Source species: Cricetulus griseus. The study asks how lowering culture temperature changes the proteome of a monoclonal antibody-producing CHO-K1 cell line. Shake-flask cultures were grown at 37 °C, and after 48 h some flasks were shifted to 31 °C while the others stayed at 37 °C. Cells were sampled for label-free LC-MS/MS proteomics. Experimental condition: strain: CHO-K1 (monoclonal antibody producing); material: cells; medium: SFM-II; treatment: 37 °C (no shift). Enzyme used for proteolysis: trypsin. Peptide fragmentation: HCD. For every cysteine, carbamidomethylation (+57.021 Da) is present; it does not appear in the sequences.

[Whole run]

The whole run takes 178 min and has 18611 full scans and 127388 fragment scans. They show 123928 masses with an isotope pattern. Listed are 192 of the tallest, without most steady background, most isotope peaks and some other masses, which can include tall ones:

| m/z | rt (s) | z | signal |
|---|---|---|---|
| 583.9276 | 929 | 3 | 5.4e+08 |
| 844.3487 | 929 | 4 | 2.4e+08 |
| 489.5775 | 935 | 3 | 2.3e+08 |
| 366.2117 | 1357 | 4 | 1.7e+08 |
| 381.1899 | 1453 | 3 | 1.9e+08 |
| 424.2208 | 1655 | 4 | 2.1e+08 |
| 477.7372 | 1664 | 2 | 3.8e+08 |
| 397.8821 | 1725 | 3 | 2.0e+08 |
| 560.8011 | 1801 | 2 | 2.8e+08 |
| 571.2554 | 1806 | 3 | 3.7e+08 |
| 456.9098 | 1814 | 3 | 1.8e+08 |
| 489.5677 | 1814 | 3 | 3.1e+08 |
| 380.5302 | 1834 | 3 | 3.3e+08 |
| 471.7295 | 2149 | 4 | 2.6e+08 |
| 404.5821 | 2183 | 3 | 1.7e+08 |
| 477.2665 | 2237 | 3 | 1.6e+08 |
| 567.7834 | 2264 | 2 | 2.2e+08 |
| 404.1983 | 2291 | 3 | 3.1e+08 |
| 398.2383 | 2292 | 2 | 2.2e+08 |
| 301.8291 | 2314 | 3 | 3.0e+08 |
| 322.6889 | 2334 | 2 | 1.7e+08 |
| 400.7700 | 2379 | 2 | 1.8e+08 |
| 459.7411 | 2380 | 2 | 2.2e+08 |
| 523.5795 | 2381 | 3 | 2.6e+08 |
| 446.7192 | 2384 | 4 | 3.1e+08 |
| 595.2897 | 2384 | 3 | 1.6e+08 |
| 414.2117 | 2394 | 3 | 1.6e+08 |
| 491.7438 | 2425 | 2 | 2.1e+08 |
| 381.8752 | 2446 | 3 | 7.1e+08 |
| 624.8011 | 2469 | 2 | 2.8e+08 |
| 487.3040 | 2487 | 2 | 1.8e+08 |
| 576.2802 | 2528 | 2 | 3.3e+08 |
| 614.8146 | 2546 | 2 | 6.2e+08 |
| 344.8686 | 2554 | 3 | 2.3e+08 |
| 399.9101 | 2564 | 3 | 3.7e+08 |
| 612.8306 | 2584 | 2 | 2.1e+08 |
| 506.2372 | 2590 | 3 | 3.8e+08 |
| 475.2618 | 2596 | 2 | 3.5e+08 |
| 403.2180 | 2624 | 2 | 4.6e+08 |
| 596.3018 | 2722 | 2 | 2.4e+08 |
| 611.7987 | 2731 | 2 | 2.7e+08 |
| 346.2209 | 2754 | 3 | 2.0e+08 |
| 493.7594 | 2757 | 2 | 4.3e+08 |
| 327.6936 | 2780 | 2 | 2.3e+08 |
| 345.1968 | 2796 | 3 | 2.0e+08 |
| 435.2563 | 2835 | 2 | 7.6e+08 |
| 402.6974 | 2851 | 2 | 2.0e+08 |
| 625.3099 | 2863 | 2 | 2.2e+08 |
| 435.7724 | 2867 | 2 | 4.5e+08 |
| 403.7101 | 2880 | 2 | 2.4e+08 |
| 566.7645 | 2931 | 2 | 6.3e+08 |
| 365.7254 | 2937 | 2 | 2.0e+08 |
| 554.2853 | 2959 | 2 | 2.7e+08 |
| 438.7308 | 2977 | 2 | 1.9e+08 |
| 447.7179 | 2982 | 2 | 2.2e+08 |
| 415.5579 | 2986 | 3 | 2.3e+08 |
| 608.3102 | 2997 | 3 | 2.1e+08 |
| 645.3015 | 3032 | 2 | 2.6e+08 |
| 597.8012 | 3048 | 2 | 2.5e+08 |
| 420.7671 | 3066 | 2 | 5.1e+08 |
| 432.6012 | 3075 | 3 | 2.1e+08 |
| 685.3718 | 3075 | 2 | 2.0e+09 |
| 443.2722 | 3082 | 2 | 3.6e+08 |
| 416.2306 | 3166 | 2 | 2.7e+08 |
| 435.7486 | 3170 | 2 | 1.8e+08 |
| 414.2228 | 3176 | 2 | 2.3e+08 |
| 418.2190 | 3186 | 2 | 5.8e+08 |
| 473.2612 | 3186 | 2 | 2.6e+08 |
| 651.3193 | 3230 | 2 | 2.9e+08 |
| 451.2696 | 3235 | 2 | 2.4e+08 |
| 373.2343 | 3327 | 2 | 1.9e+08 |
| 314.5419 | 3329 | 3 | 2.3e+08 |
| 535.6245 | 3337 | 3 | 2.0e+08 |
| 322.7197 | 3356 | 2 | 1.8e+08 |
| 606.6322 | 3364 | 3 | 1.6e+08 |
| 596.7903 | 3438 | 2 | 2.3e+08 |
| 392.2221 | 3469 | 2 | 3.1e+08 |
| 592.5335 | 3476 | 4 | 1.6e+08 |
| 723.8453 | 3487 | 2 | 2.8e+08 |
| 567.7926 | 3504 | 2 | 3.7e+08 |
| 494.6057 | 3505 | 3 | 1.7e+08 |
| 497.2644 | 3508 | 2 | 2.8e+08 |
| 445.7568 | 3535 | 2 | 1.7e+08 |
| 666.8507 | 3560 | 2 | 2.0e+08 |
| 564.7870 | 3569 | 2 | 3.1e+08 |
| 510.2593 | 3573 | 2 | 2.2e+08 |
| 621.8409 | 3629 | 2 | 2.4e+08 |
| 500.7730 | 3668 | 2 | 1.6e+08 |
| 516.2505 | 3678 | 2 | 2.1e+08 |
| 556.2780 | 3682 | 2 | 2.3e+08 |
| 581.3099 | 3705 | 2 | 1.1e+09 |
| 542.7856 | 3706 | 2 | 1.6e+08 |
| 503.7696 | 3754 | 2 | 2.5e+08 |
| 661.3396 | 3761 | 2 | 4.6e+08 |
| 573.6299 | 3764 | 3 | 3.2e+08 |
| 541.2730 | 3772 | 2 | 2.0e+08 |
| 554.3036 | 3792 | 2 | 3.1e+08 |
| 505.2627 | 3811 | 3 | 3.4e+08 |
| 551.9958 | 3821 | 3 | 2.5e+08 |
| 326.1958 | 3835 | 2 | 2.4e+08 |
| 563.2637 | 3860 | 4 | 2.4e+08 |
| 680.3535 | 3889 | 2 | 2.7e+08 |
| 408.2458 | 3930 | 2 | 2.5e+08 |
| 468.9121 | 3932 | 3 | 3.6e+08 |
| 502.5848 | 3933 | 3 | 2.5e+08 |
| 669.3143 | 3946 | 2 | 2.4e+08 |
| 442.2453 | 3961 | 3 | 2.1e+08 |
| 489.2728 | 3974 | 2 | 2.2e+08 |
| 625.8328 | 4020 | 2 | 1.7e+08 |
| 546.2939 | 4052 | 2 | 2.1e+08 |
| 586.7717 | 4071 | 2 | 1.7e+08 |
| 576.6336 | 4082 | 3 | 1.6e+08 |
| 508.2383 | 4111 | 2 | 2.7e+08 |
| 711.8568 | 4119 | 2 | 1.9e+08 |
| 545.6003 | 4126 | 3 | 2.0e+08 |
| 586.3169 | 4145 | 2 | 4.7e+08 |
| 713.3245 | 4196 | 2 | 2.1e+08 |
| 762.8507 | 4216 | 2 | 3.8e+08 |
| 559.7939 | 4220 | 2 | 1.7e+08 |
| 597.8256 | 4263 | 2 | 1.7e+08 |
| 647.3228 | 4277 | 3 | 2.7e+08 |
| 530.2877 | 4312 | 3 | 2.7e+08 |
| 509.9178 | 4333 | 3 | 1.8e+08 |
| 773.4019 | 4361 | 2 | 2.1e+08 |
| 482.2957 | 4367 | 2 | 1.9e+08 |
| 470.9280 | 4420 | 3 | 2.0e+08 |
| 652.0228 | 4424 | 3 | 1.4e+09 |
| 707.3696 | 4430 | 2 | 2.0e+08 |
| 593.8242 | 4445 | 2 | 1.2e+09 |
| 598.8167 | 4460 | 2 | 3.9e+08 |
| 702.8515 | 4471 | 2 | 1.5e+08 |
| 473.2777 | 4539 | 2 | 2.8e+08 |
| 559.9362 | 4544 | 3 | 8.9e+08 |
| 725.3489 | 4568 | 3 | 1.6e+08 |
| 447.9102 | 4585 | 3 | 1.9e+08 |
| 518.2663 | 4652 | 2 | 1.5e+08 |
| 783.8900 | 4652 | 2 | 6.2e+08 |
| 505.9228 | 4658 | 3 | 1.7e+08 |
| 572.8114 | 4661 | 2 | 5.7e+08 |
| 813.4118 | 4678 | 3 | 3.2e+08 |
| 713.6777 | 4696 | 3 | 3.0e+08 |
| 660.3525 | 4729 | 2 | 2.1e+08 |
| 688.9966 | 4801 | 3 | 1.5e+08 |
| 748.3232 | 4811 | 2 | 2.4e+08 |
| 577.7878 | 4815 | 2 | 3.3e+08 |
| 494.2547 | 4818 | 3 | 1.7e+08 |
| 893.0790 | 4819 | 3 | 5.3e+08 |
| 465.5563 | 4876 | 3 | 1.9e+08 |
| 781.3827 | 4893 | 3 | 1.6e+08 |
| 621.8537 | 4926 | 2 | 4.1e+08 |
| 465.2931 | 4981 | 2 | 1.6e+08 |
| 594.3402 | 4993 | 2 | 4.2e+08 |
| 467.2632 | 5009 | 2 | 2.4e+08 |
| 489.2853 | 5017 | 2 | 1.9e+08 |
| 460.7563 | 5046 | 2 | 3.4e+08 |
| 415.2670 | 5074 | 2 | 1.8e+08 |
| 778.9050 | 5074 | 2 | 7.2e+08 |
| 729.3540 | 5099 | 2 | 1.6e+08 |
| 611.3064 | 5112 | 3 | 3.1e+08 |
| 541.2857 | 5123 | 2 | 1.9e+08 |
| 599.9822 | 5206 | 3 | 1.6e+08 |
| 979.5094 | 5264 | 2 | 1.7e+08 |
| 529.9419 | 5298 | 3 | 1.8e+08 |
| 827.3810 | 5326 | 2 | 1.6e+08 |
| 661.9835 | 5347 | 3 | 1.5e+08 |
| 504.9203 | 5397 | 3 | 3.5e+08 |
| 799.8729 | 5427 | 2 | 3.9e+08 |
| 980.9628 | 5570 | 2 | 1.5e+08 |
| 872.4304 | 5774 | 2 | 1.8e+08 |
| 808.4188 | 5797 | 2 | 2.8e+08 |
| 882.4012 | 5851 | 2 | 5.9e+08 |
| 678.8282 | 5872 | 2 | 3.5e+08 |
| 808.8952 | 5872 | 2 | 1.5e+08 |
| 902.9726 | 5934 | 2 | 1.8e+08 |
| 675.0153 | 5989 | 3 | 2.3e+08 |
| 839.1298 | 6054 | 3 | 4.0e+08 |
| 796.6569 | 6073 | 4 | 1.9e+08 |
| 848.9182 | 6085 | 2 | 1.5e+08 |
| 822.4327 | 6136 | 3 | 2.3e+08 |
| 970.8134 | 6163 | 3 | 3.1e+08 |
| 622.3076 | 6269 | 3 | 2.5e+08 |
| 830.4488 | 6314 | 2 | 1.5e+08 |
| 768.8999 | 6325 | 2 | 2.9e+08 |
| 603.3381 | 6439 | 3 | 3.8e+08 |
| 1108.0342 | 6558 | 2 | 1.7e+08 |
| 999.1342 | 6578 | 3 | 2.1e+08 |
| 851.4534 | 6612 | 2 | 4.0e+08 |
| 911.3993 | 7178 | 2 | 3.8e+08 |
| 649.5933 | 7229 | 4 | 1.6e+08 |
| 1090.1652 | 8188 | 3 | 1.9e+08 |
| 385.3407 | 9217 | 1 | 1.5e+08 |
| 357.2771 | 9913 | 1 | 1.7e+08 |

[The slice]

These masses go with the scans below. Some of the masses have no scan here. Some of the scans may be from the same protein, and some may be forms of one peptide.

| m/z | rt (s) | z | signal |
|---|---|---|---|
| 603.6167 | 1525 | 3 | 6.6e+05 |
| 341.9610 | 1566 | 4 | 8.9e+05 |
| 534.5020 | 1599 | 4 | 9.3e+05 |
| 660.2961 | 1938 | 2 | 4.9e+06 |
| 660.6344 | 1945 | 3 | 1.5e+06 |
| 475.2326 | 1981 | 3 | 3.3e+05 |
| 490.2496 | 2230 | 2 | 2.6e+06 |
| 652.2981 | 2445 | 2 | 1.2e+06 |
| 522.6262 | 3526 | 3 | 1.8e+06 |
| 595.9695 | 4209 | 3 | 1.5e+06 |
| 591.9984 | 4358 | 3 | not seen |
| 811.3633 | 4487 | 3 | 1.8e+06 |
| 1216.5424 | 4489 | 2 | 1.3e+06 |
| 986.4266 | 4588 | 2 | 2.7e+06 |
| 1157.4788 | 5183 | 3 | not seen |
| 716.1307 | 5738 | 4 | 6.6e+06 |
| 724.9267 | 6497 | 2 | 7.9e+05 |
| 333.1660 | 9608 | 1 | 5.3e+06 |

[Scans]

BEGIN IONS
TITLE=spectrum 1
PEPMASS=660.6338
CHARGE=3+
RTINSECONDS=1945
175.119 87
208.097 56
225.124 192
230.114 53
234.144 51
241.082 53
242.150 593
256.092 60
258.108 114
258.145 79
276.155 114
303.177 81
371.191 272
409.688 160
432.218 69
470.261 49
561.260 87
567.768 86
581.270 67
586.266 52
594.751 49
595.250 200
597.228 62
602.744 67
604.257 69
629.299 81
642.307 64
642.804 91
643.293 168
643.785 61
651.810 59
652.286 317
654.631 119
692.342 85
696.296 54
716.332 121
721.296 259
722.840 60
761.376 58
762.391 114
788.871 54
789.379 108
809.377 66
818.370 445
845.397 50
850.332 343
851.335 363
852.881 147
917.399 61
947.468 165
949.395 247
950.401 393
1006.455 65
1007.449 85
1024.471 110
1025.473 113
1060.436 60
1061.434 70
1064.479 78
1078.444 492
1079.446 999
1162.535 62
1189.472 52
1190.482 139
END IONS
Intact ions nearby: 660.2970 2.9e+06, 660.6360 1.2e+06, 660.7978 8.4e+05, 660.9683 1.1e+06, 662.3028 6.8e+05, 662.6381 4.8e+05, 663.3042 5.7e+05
Peaks accounted for: 256.092 b3-H2O; 258.145 y2-H2O; 276.155 y2; 409.688 y7++; 586.266 y10++; 597.228 b6; 642.804 y11++; 654.631 prec-H2O+++; 692.342 y12++; 696.296 b7; 722.840 b14++; 789.379 y14++; 809.377 b8; 818.370 y7; 845.397 y15-NH3++; 852.881 b16++; 917.399 b17++; 1007.449 b10-H2O; 1025.473 b10; 1162.535 b11
Sequences that fit:
* GSEEGHVLSQ(+0.98)HPGQMEEK [fairly confident, 85%]

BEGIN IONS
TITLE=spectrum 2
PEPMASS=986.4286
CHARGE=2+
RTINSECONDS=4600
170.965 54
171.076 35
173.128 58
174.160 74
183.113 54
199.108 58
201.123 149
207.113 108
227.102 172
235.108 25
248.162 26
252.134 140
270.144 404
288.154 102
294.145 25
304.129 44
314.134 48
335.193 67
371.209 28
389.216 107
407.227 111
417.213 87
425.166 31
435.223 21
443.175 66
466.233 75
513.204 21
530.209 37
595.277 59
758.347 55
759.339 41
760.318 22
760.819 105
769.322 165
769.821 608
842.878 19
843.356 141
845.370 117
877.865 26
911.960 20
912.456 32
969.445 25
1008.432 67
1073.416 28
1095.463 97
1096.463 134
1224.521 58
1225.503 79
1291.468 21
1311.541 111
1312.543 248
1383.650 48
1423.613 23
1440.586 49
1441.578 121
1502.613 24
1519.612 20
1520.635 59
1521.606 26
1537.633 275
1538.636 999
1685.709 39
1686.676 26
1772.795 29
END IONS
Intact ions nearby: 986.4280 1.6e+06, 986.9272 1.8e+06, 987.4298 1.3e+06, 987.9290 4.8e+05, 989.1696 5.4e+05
Peaks accounted for: 173.128 a2; 183.113 b2-H2O; 201.123 b2; 248.162 y2; 270.144 b3-H2O; 288.154 b3; 314.134 internal PES; 335.193 y3; 407.227 a4; 417.213 b4-H2O; 435.223 b4; 443.175 internal PESE; 466.233 y4; 530.209 internal PESES; 595.277 y5; 758.347 y6; 760.318 y13-H2O++; 760.819 y13-NH3++; 769.322 y13++; 845.370 y7; 877.865 y15-NH3++; 1008.432 y8; 1095.463 y9; 1224.521 y10; 1311.541 y11; 1440.586 y12; 1519.612 y13-H2O; 1537.633 y13
Sequences that fit:
* ISSFPESESYSYEMSTK [confident, 99%]

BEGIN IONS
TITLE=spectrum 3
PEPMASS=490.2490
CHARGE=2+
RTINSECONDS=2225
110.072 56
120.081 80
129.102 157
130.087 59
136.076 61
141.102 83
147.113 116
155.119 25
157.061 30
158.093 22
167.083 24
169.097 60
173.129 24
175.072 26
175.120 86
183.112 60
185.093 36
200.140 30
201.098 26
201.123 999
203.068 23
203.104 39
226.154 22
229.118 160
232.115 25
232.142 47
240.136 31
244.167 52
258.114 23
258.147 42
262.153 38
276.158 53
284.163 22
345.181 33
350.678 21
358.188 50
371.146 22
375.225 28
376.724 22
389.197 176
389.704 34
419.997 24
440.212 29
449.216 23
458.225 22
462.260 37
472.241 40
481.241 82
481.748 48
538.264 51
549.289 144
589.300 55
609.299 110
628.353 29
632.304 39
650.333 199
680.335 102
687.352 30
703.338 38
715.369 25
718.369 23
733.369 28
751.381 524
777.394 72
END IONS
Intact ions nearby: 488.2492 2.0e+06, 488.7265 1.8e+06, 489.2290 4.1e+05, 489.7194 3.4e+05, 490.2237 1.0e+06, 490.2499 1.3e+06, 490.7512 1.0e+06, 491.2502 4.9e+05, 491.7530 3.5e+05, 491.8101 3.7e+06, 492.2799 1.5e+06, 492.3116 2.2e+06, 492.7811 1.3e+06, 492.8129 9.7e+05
Peaks accounted for: 129.102 y1-H2O; 130.087 y1-NH3; 147.113 y1; 157.061 internal SS-H2O; 175.072 internal SS; 185.093 internal TT-H2O; 201.123 a2; 203.104 internal TT; 229.118 b2; 258.147 y2-H2O; 276.158 y2; 375.225 y3; 462.260 y4; 481.241 prec-H2O++; 549.289 y5; 650.333 y6; 733.369 y7-H2O; 751.381 y7
Sequences that fit:
* DLTTSSVEK [confident, 99%]

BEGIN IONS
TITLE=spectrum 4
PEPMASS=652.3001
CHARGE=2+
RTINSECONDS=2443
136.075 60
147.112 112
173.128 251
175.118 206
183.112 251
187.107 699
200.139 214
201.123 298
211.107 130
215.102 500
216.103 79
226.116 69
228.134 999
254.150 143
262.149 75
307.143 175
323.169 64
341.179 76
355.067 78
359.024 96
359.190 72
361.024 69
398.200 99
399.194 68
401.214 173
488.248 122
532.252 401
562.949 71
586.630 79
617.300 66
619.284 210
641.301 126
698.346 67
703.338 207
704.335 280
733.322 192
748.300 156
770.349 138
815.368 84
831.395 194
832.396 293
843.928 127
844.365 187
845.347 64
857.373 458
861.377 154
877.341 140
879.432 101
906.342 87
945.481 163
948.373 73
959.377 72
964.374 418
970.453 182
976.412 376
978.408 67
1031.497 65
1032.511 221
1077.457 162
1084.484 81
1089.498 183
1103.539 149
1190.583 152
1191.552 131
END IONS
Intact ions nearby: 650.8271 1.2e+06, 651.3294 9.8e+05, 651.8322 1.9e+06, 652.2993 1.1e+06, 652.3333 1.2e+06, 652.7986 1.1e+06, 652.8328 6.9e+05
Peaks accounted for: 147.112 y1; 187.107 a2; 215.102 b2; 216.103 b2 isotope; 307.143 y2; 532.252 y4; 619.284 y5; 733.322 y6; 844.365 y7-NH3; 861.377 y7; 959.377 y8-NH3; 976.412 y8; 1089.498 y9
Sequences that fit:
* DVLDQNSPQCK [confident, 99%]
Probable second peptide in the scan: ISASLQSQSPER/2 at m/z 651.83, with 175.118 y1; 201.123 b2; 359.190 b4; 401.214 y3; 488.248 y4; 703.338 y6; 831.395 y7

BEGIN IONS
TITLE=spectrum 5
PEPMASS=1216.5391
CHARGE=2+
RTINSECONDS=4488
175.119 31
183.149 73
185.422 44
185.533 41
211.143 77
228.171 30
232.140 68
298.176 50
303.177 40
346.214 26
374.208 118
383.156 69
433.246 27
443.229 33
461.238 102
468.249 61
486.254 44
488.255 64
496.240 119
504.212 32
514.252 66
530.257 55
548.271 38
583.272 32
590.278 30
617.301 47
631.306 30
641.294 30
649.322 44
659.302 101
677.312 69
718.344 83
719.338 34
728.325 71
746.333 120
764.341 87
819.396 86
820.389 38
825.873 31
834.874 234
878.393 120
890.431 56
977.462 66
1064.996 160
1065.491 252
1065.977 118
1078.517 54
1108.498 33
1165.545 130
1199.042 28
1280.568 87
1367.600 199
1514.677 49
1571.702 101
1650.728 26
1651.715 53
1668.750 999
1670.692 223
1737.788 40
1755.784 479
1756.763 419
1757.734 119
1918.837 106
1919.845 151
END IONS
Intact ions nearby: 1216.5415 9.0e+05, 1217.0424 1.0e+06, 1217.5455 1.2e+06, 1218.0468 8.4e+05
Peaks accounted for: 175.119 y1; 183.149 internal PL-CO; 211.143 internal PL; 232.140 y2; 298.176 internal SPL; 303.177 y3; 374.208 y4; 383.156 b4-H2O; 461.238 internal SPLY; 486.254 a5; 488.255 y5; 496.240 b5-H2O; 504.212 internal PGFSD; 514.252 b5; 583.272 y12++; 617.301 y6; 649.322 a6; 659.302 b6-H2O; 677.312 b6; 718.344 y7; 746.333 b7-H2O; 764.341 b7; 819.396 y8; 825.873 y17-H2O++; 834.874 y17++; 878.393 y18++; 890.431 y9; 977.462 y10; 1064.996 y21++; 1065.491 b10; 1078.517 y11; 1108.498 y22++; 1165.545 y12; 1280.568 y13; 1367.600 y14; 1514.677 y15; 1571.702 y16; 1650.728 y17-H2O; 1651.715 y17-NH3; 1668.750 y17; 1737.788 y18-H2O; 1755.784 y18; 1918.837 y19; 1919.845 y19 isotope
Sequences that fit:
* ESSPLYSPGFSDSTSATTENAAGR [confident, 99%]

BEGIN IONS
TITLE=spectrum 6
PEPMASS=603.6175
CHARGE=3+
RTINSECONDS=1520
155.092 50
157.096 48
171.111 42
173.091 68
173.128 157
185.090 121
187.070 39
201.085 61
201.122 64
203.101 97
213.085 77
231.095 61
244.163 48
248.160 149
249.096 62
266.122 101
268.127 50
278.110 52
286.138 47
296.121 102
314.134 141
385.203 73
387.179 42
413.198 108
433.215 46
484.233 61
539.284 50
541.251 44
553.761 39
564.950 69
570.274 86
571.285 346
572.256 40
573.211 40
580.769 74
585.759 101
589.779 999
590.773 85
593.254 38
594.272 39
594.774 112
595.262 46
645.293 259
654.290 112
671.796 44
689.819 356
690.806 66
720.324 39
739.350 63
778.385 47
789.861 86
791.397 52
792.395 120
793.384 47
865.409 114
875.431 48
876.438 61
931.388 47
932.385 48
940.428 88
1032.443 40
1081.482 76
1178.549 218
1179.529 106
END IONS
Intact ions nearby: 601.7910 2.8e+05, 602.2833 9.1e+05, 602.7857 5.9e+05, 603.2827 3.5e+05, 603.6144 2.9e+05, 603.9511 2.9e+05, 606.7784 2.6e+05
Peaks accounted for: 157.096 internal PS-CO; 171.111 internal VA; 173.091 internal AE-CO; 173.128 internal TV-CO; 185.090 internal PS; 201.085 internal AE; 201.122 internal TV; 203.101 a2; 213.085 b2-H2O; 231.095 b2; 248.160 y2; 314.134 b3-H2O; 413.198 b4-H2O; 433.215 y8++; 484.233 b5-H2O; 541.251 y10++; 573.211 internal PSESGD; 580.769 y11-H2O++; 589.779 y11++; 645.293 y12-H2O++; 654.290 y12++; 689.819 y13++; 739.350 y14++; 778.385 y7; 1081.482 y10; 1178.549 y11
Sequences that fit:
* ETTVAEPSESGDKTETK [confident, 99%]

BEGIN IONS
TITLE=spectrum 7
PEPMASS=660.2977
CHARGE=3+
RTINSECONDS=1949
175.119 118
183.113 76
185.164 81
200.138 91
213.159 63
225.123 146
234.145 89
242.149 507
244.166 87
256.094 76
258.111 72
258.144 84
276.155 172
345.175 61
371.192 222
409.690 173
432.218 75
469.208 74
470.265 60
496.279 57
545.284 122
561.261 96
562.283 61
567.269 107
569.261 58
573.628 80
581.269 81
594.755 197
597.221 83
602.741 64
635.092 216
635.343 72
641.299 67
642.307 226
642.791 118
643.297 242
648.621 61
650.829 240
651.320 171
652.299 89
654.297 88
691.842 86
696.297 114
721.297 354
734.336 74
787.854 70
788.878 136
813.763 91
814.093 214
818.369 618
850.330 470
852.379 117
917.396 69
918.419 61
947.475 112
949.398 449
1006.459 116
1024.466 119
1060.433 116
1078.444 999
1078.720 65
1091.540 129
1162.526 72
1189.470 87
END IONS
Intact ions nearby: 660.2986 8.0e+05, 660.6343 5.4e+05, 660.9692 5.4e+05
Compared with scan 1, the neutral mass is about 1.01 Da lighter. Shared peaks include that scan's b6, b7, y2, y7 and y7++. Moved by the same mass, divided by the ion's charge: that scan's b10 to 1024.466, b16++ to 852.379, y11++ to 642.307, y12++ to 691.842, y14++ to 788.878.
Peaks accounted for: 256.094 b3-H2O; 258.144 y2-H2O; 276.155 y2; 409.690 y7++; 469.208 y8-H2O++; 581.269 b11++; 597.221 b6; 641.299 y17+++; 642.307 y11++; 654.297 prec-H2O+++; 691.842 y12++; 696.297 b7; 787.854 b15++; 788.878 y14++; 818.369 y7; 852.379 b16++; 1006.459 b10-H2O; 1024.466 b10
Sequences that fit:
* GSEEGHVLSQHPGQMEEK [fairly confident, 90%]
Probable second peptide in the scan: LQEVECEEQR/2 at m/z 660.29, with 175.119 y1; 242.149 b2; 371.192 b3; 432.218 y3; 470.265 b4; 561.261 y4; 721.297 y5; 949.398 y7; 1078.444 y8

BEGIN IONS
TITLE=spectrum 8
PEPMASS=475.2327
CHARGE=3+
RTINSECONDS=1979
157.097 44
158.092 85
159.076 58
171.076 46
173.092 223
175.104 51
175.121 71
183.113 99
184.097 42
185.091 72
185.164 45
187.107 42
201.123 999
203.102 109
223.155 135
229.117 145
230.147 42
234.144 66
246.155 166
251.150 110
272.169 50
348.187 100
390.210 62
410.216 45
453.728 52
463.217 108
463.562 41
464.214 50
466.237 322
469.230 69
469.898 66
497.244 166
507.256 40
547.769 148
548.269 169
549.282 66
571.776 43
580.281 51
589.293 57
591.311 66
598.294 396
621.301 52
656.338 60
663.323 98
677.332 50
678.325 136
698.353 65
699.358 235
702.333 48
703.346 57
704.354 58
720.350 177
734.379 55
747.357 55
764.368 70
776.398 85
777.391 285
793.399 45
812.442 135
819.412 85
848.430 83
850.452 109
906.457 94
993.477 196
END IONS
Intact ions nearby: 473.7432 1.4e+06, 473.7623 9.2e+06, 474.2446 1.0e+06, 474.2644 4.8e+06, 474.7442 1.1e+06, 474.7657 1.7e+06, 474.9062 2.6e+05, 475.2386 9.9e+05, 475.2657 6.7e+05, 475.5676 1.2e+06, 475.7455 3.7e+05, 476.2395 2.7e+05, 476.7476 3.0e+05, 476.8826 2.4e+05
Relative to scan 3, the neutral mass is about 444.19 Da heavier. Recurring here: that scan's b2. Moved by the same mass: that scan's y1 to 591.311 (y6 here), y2 to 720.350 (y7 here), y3 to 819.412 (y8 here), y4 to 906.457 (y9 here), y5 to 993.477 (y10 here).
Peaks accounted for: 185.091 internal TT-H2O; 187.107 y2-NH3; 201.123 a2; 203.102 internal TT; 229.117 b2; 348.187 y4; 410.216 y8++; 453.728 y9++; 463.217 y5; 469.230 prec-H2O+++; 497.244 y10++; 547.769 y11++; 548.269 y11++ isotope; 589.293 y12-H2O++; 591.311 y6; 598.294 y12++; 702.333 y7-H2O; 704.354 b7; 720.350 y7; 819.412 y8; 906.457 y9; 993.477 y10
Sequences that fit:
* DLTTSSVEKDSGGK [confident, 99%]

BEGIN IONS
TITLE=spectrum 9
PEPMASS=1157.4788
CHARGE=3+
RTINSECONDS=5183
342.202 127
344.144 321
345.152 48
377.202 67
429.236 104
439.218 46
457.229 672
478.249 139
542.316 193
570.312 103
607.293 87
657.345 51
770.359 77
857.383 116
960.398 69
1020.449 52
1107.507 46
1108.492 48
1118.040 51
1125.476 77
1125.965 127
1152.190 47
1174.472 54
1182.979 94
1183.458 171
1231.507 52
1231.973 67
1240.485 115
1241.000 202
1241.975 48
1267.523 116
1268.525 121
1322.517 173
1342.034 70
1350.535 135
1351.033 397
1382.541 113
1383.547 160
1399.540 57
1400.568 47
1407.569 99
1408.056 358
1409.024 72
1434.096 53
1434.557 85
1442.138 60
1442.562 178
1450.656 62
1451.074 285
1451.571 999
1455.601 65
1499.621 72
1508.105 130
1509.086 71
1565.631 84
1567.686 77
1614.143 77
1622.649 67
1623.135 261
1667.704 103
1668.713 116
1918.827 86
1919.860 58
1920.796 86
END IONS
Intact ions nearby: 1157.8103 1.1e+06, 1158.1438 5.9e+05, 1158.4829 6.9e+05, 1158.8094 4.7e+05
Peaks accounted for: 342.202 b3; 344.144 internal LDD; 377.202 y3; 429.236 a4; 439.218 b4-H2O; 457.229 b4; 478.249 y4; 542.316 a5; 570.312 b5; 607.293 y5; 657.345 b6; 770.359 y6; 857.383 y7; 1020.449 y8; 1125.476 y20++; 1174.472 y21-NH3++; 1182.979 y21++; 1231.973 y22-NH3++; 1240.485 y22++; 1267.523 y10; 1268.525 y10 isotope; 1342.034 b25-H2O++; 1350.535 y24++; 1351.033 b25++; 1382.541 y11; 1383.547 y11 isotope; 1407.569 y25++; 1442.562 y26-NH3++; 1451.074 y26++; 1614.143 y29-NH3++; 1622.649 y29++; 1667.704 y14; 1668.713 y14 isotope; 1918.827 y17
Sequences that fit:
* LLDDISNGYDDSEDGGHTLADCSYSYETTEK [confident, 99%]

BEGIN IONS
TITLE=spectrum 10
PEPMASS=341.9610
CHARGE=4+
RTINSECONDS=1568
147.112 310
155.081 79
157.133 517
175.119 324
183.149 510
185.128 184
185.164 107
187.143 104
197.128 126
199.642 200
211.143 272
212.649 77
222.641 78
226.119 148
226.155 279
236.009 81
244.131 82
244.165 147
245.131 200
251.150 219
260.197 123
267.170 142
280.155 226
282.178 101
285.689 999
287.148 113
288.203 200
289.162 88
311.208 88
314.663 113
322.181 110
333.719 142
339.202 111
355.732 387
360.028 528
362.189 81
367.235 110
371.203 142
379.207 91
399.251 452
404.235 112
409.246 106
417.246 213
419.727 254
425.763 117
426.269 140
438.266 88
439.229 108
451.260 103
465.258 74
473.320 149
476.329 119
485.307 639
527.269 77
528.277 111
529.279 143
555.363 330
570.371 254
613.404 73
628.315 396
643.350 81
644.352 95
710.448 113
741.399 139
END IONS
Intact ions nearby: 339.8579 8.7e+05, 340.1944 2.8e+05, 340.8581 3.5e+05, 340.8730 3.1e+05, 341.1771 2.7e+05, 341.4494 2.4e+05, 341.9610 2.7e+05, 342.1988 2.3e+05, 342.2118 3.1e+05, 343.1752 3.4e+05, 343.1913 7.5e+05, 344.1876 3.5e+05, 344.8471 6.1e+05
Peaks accounted for: 147.112 y1; 260.197 y2; 355.732 y7++; 399.251 y8++; 409.246 b4-NH3; 425.763 y9-H2O++; 426.269 b4; 485.307 y5; 613.404 y6; 710.448 y7
Sequences that fit:
* SKPLAASPKPGALK [confident, 99%]

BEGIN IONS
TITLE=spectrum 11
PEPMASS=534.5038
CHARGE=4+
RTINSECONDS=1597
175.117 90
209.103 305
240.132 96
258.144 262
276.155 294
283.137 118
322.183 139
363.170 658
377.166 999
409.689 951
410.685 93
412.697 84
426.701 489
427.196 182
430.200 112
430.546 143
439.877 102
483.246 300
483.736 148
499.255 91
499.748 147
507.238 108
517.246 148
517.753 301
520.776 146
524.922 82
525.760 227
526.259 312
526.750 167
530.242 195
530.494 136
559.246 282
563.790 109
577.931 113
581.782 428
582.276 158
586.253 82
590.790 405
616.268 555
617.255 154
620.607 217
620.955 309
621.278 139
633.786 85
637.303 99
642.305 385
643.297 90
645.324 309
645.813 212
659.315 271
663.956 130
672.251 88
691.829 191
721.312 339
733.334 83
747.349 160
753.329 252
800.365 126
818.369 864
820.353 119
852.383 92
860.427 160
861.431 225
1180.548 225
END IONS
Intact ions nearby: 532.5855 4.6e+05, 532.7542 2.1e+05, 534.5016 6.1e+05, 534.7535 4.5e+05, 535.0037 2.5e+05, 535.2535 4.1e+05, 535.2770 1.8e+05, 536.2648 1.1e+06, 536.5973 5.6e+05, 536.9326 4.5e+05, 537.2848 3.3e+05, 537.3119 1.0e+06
Against scan 7, this peptide measures about 156.11 Da heavier. Shared peaks include that scan's y2, y7, y7++, y11++ and y12++. Moved by the same mass, divided by the ion's charge: scan 7's b6 to 753.329 (b7 here), b11++ to 659.315 (b12++ here).
Peaks accounted for: 258.144 y2-H2O; 276.155 y2; 377.166 b7++; 409.689 y7++; 426.701 b8++; 430.200 b4; 439.877 b12+++; 483.246 b9++; 517.753 b10-H2O++; 526.259 y14+++; 526.750 b10++; 530.242 prec-NH3++++; 530.494 prec-NH3++++ isotope; 559.246 b5; 581.782 b11-H2O++; 582.276 b11-NH3++; 590.790 b11++; 616.268 b6; 633.786 y11-NH3++; 642.305 y11++; 659.315 b12++; 691.829 y12++; 721.312 y6; 753.329 b7; 800.365 y7-H2O; 818.369 y7; 852.383 b8; 1180.548 b11
Sequences that fit:
* RGSEEGHVLSQHPGQMEEK [confident, 99%]

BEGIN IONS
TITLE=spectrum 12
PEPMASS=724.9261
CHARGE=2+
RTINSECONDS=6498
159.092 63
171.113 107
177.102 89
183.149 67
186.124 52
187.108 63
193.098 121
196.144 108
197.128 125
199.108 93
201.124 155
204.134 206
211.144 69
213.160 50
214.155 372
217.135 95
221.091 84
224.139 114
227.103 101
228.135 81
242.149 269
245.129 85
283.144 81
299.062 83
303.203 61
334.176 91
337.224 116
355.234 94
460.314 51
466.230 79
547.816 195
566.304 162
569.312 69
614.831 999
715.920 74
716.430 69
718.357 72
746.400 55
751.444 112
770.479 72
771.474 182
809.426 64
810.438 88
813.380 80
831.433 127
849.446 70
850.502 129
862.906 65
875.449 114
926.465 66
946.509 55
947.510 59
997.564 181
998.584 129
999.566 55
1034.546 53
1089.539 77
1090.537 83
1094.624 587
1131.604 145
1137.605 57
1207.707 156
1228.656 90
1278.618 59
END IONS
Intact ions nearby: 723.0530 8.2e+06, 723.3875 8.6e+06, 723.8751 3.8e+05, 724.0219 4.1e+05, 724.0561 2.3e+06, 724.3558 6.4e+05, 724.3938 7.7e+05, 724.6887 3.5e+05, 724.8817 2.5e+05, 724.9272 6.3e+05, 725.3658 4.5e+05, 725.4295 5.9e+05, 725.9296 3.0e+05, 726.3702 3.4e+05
Peaks accounted for: 214.155 a2; 224.139 b2-H2O; 242.149 b2; 337.224 b3-H2O; 355.234 b3; 460.314 y4; 547.816 y9++; 715.920 prec-H2O++; 850.502 y7; 997.564 y8; 1094.624 y9; 1207.707 y10
Sequences that fit:
* QILPFVYQTIVK [confident, 99%]
Probable second peptide in the scan: GYPPEDIFNLVGK/2 at m/z 724.87, with 204.134 y2; 221.091 b2; 303.203 y3; 1034.546 y9; 1131.604 y10; 1228.656 y11

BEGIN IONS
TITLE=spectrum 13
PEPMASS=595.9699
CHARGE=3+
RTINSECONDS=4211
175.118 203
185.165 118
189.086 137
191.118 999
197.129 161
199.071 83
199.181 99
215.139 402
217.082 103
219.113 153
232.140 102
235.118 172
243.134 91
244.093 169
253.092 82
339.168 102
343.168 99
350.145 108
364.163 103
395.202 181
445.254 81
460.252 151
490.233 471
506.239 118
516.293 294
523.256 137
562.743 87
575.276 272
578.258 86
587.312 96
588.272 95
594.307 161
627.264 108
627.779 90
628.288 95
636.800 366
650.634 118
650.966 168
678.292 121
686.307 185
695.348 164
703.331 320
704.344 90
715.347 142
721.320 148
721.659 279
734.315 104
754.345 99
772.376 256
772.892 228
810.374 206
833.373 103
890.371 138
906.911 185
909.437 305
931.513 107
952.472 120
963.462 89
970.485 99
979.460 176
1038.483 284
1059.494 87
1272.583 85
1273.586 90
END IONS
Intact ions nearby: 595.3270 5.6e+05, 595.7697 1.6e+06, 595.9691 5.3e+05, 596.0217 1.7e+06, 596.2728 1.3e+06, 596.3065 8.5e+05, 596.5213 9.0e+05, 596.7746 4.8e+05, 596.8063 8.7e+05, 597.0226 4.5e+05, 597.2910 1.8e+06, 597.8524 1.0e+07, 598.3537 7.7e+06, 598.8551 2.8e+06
Peaks accounted for: 175.118 y1; 215.139 a2; 232.140 y2; 243.134 b2; 339.168 b3-H2O; 343.168 y3-H2O; 460.252 y4; 575.276 y5; 594.307 y10++; 686.307 y6-NH3; 703.331 y6; 772.376 y13++; 952.472 b8-H2O; 970.485 b8; 1059.494 y9
Sequences that fit:
* ELNELKDQIQDVEGR [confident, 99%]
Probable second peptide in the scan: AFPDHFTYEPHEVDATQGYR/4 at m/z 595.77, with 219.113 b2; 395.202 y3; 695.348 y6; 810.374 y7; 909.437 y8; 1038.483 y9

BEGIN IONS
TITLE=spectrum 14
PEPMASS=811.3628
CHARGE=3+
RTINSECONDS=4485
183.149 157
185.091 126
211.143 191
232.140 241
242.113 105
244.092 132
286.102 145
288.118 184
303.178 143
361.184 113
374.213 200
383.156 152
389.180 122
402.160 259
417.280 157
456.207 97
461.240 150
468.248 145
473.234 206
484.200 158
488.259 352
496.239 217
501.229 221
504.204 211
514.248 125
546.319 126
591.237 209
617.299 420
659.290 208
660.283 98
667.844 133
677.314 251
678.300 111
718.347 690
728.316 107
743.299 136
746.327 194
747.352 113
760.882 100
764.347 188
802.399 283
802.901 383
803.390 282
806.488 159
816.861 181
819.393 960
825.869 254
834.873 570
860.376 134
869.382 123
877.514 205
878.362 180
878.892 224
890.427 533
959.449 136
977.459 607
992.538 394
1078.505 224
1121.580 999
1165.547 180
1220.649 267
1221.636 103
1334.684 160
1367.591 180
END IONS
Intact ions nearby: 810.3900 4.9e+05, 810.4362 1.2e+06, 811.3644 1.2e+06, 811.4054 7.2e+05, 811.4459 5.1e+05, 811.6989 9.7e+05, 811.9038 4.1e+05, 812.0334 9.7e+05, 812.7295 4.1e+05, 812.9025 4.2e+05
The same neutral mass as scan 5, in a different charge state and at about the same time. Recurring here: scan 5's y7, y8, y9, y10, y11, y12, y14 and y17++.
Peaks accounted for: 183.149 internal PL-CO; 185.091 internal SP; 211.143 internal PL; 232.140 y2; 242.113 internal SPG; 244.092 internal EN; 286.102 b3-H2O; 303.178 y3; 374.213 y4; 383.156 b4-H2O; 389.180 internal SPGF; 461.240 internal SPLY; 488.259 y5; 496.239 b5-H2O; 504.204 internal PGFSD; 514.248 b5; 591.237 internal PGFSDS; 617.299 y6; 677.314 b6; 718.347 y7; 746.327 b7-H2O; 764.347 b7; 819.393 y8; 825.869 y17-H2O++; 834.873 y17++; 869.382 y18-H2O++; 890.427 y9; 959.449 y10-H2O; 977.459 y10; 1078.505 y11; 1165.547 y12; 1367.591 y14
Sequences that fit:
* ESSPLYSPGFSDSTSATTENAAGR [confident, 99%]

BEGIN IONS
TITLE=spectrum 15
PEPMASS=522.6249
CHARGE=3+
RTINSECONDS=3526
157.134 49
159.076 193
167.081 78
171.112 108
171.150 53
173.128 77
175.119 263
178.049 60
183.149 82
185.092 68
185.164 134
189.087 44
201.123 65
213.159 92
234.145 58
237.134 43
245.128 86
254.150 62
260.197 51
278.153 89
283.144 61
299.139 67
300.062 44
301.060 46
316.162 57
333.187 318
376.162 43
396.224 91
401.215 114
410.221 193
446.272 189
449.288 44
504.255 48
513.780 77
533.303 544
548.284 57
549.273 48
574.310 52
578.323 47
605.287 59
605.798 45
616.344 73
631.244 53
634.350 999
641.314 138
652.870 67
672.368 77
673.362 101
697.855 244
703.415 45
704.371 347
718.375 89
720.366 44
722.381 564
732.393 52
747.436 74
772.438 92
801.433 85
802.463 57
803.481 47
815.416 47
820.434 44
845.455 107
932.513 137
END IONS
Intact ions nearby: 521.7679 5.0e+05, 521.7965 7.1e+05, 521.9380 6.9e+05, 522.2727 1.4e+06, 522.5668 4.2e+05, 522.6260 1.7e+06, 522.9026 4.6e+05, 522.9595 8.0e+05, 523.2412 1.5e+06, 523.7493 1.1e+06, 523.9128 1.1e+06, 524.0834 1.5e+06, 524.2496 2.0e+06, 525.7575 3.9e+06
Peaks accounted for: 159.076 internal SA; 167.081 internal SP-H2O; 173.128 internal SI-CO; 175.119 y1; 185.092 internal SP; 185.164 a2; 189.087 internal TS; 201.123 internal SI; 213.159 b2; 237.134 internal VH; 316.162 y3-NH3; 333.187 y3; 401.215 b8-H2O++; 410.221 b8++; 446.272 y4; 449.288 b4; 533.303 y5; 578.323 b5; 616.344 y6-H2O; 634.350 y6; 704.371 b7-H2O; 718.375 y14-NH3++; 722.381 b7; 747.436 y7; 932.513 b9
Sequences that fit:
* LVVHEGSPITSISAR [confident, 99%]

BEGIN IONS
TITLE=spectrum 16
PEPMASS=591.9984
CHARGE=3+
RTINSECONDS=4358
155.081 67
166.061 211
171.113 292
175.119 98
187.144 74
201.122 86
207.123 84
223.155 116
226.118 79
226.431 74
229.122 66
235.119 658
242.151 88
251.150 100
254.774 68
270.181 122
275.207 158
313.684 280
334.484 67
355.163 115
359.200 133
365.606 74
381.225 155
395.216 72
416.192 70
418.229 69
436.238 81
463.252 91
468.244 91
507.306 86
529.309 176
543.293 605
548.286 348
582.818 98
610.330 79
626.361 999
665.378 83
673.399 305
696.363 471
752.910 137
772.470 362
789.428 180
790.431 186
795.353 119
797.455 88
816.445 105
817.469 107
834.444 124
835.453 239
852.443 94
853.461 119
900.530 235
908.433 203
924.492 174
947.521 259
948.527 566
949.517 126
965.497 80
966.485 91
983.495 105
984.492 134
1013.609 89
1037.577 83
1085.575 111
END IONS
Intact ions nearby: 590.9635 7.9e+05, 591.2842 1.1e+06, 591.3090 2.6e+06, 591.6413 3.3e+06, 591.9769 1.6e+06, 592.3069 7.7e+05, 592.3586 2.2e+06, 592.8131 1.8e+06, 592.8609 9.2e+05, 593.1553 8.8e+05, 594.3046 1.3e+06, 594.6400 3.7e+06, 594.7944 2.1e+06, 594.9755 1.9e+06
Peaks accounted for: 171.113 b2; 270.181 b3; 381.225 y3; 610.330 y5; 696.363 y12++; 752.910 y13++; 924.492 y8; 1037.577 y9
Sequences that fit:
* VAVLPQEISQVTQPHK [fairly confident, 90%]
Probable second peptide in the scan: HIVLSGGSTMYPGLPSR/3 at m/z 591.31, with 175.119 y1; 251.150 b2; 529.309 y5; 626.361 y6; 789.428 y7; 983.495 b10

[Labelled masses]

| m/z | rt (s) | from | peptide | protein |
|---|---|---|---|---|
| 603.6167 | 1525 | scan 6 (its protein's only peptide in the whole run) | ETTVAEPSESGDKTETK | Gpatch8 (rests on one peptide) |
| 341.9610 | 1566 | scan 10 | SKPLAASPKPGALK | Map1b |
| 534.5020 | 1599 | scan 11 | RGSEEGHVLSQHPGQMEEK | Lrrfip1 |
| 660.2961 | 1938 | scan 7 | GSEEGHVLSQHPGQMEEK | Lrrfip1 |
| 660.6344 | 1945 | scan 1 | GSEEGHVLSQ(+0.98)HPGQMEEK | Lrrfip1 |
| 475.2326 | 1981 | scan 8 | DLTTSSVEKDSGGK | Map1b |
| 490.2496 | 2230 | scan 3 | DLTTSSVEK | Map1b |
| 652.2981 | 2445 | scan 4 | DVLDQNSPQCK | Lrrfip1 |
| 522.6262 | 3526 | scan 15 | LVVHEGSPITSISAR | WD repeat-containing protein 13 (A0A061HUP4) |
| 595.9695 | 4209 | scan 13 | ELNELKDQIQDVEGR | Lrrfip1 |
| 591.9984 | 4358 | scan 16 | VAVLPQEISQVTQPHK | Xrn1 |
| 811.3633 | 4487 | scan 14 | ESSPLYSPGFSDSTSATTENAAGR | Map1b |
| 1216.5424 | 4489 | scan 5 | ESSPLYSPGFSDSTSATTENAAGR | Map1b |
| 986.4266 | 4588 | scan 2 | ISSFPESESYSYEMSTK | Map1b |
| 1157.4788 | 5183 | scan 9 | LLDDISNGYDDSEDGGHTLADCSYSYETTEK | Map1b |
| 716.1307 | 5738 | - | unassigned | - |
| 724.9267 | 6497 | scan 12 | QILPFVYQTIVK | Xrn1 |
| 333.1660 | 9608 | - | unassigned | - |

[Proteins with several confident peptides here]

- Scans 1, 4, 7, 11 and 13: 4 peptides of Leucine-rich repeat flightless-interacting protein 1 isoform X16 (Lrrfip1, A0A9J7K4B1). These scans cover residues 136-150, 758-768 and 783-801 of its 844 residues.
- Scans 2, 3, 5, 8, 9, 10 and 14: 6 peptides of Microtubule-associated protein 1B (Map1b, A0A8C2MBL3). These scans cover residues 1786-1809, 1844-1857, 1977-2024 and 2259-2272 of its 2462 residues.
- Scans 12 and 16: 2 peptides of 5'-3' exoribonuclease 1 (Xrn1, G3GSY8). These scans cover residues 823-834 and 1257-1272 of its 1726 residues.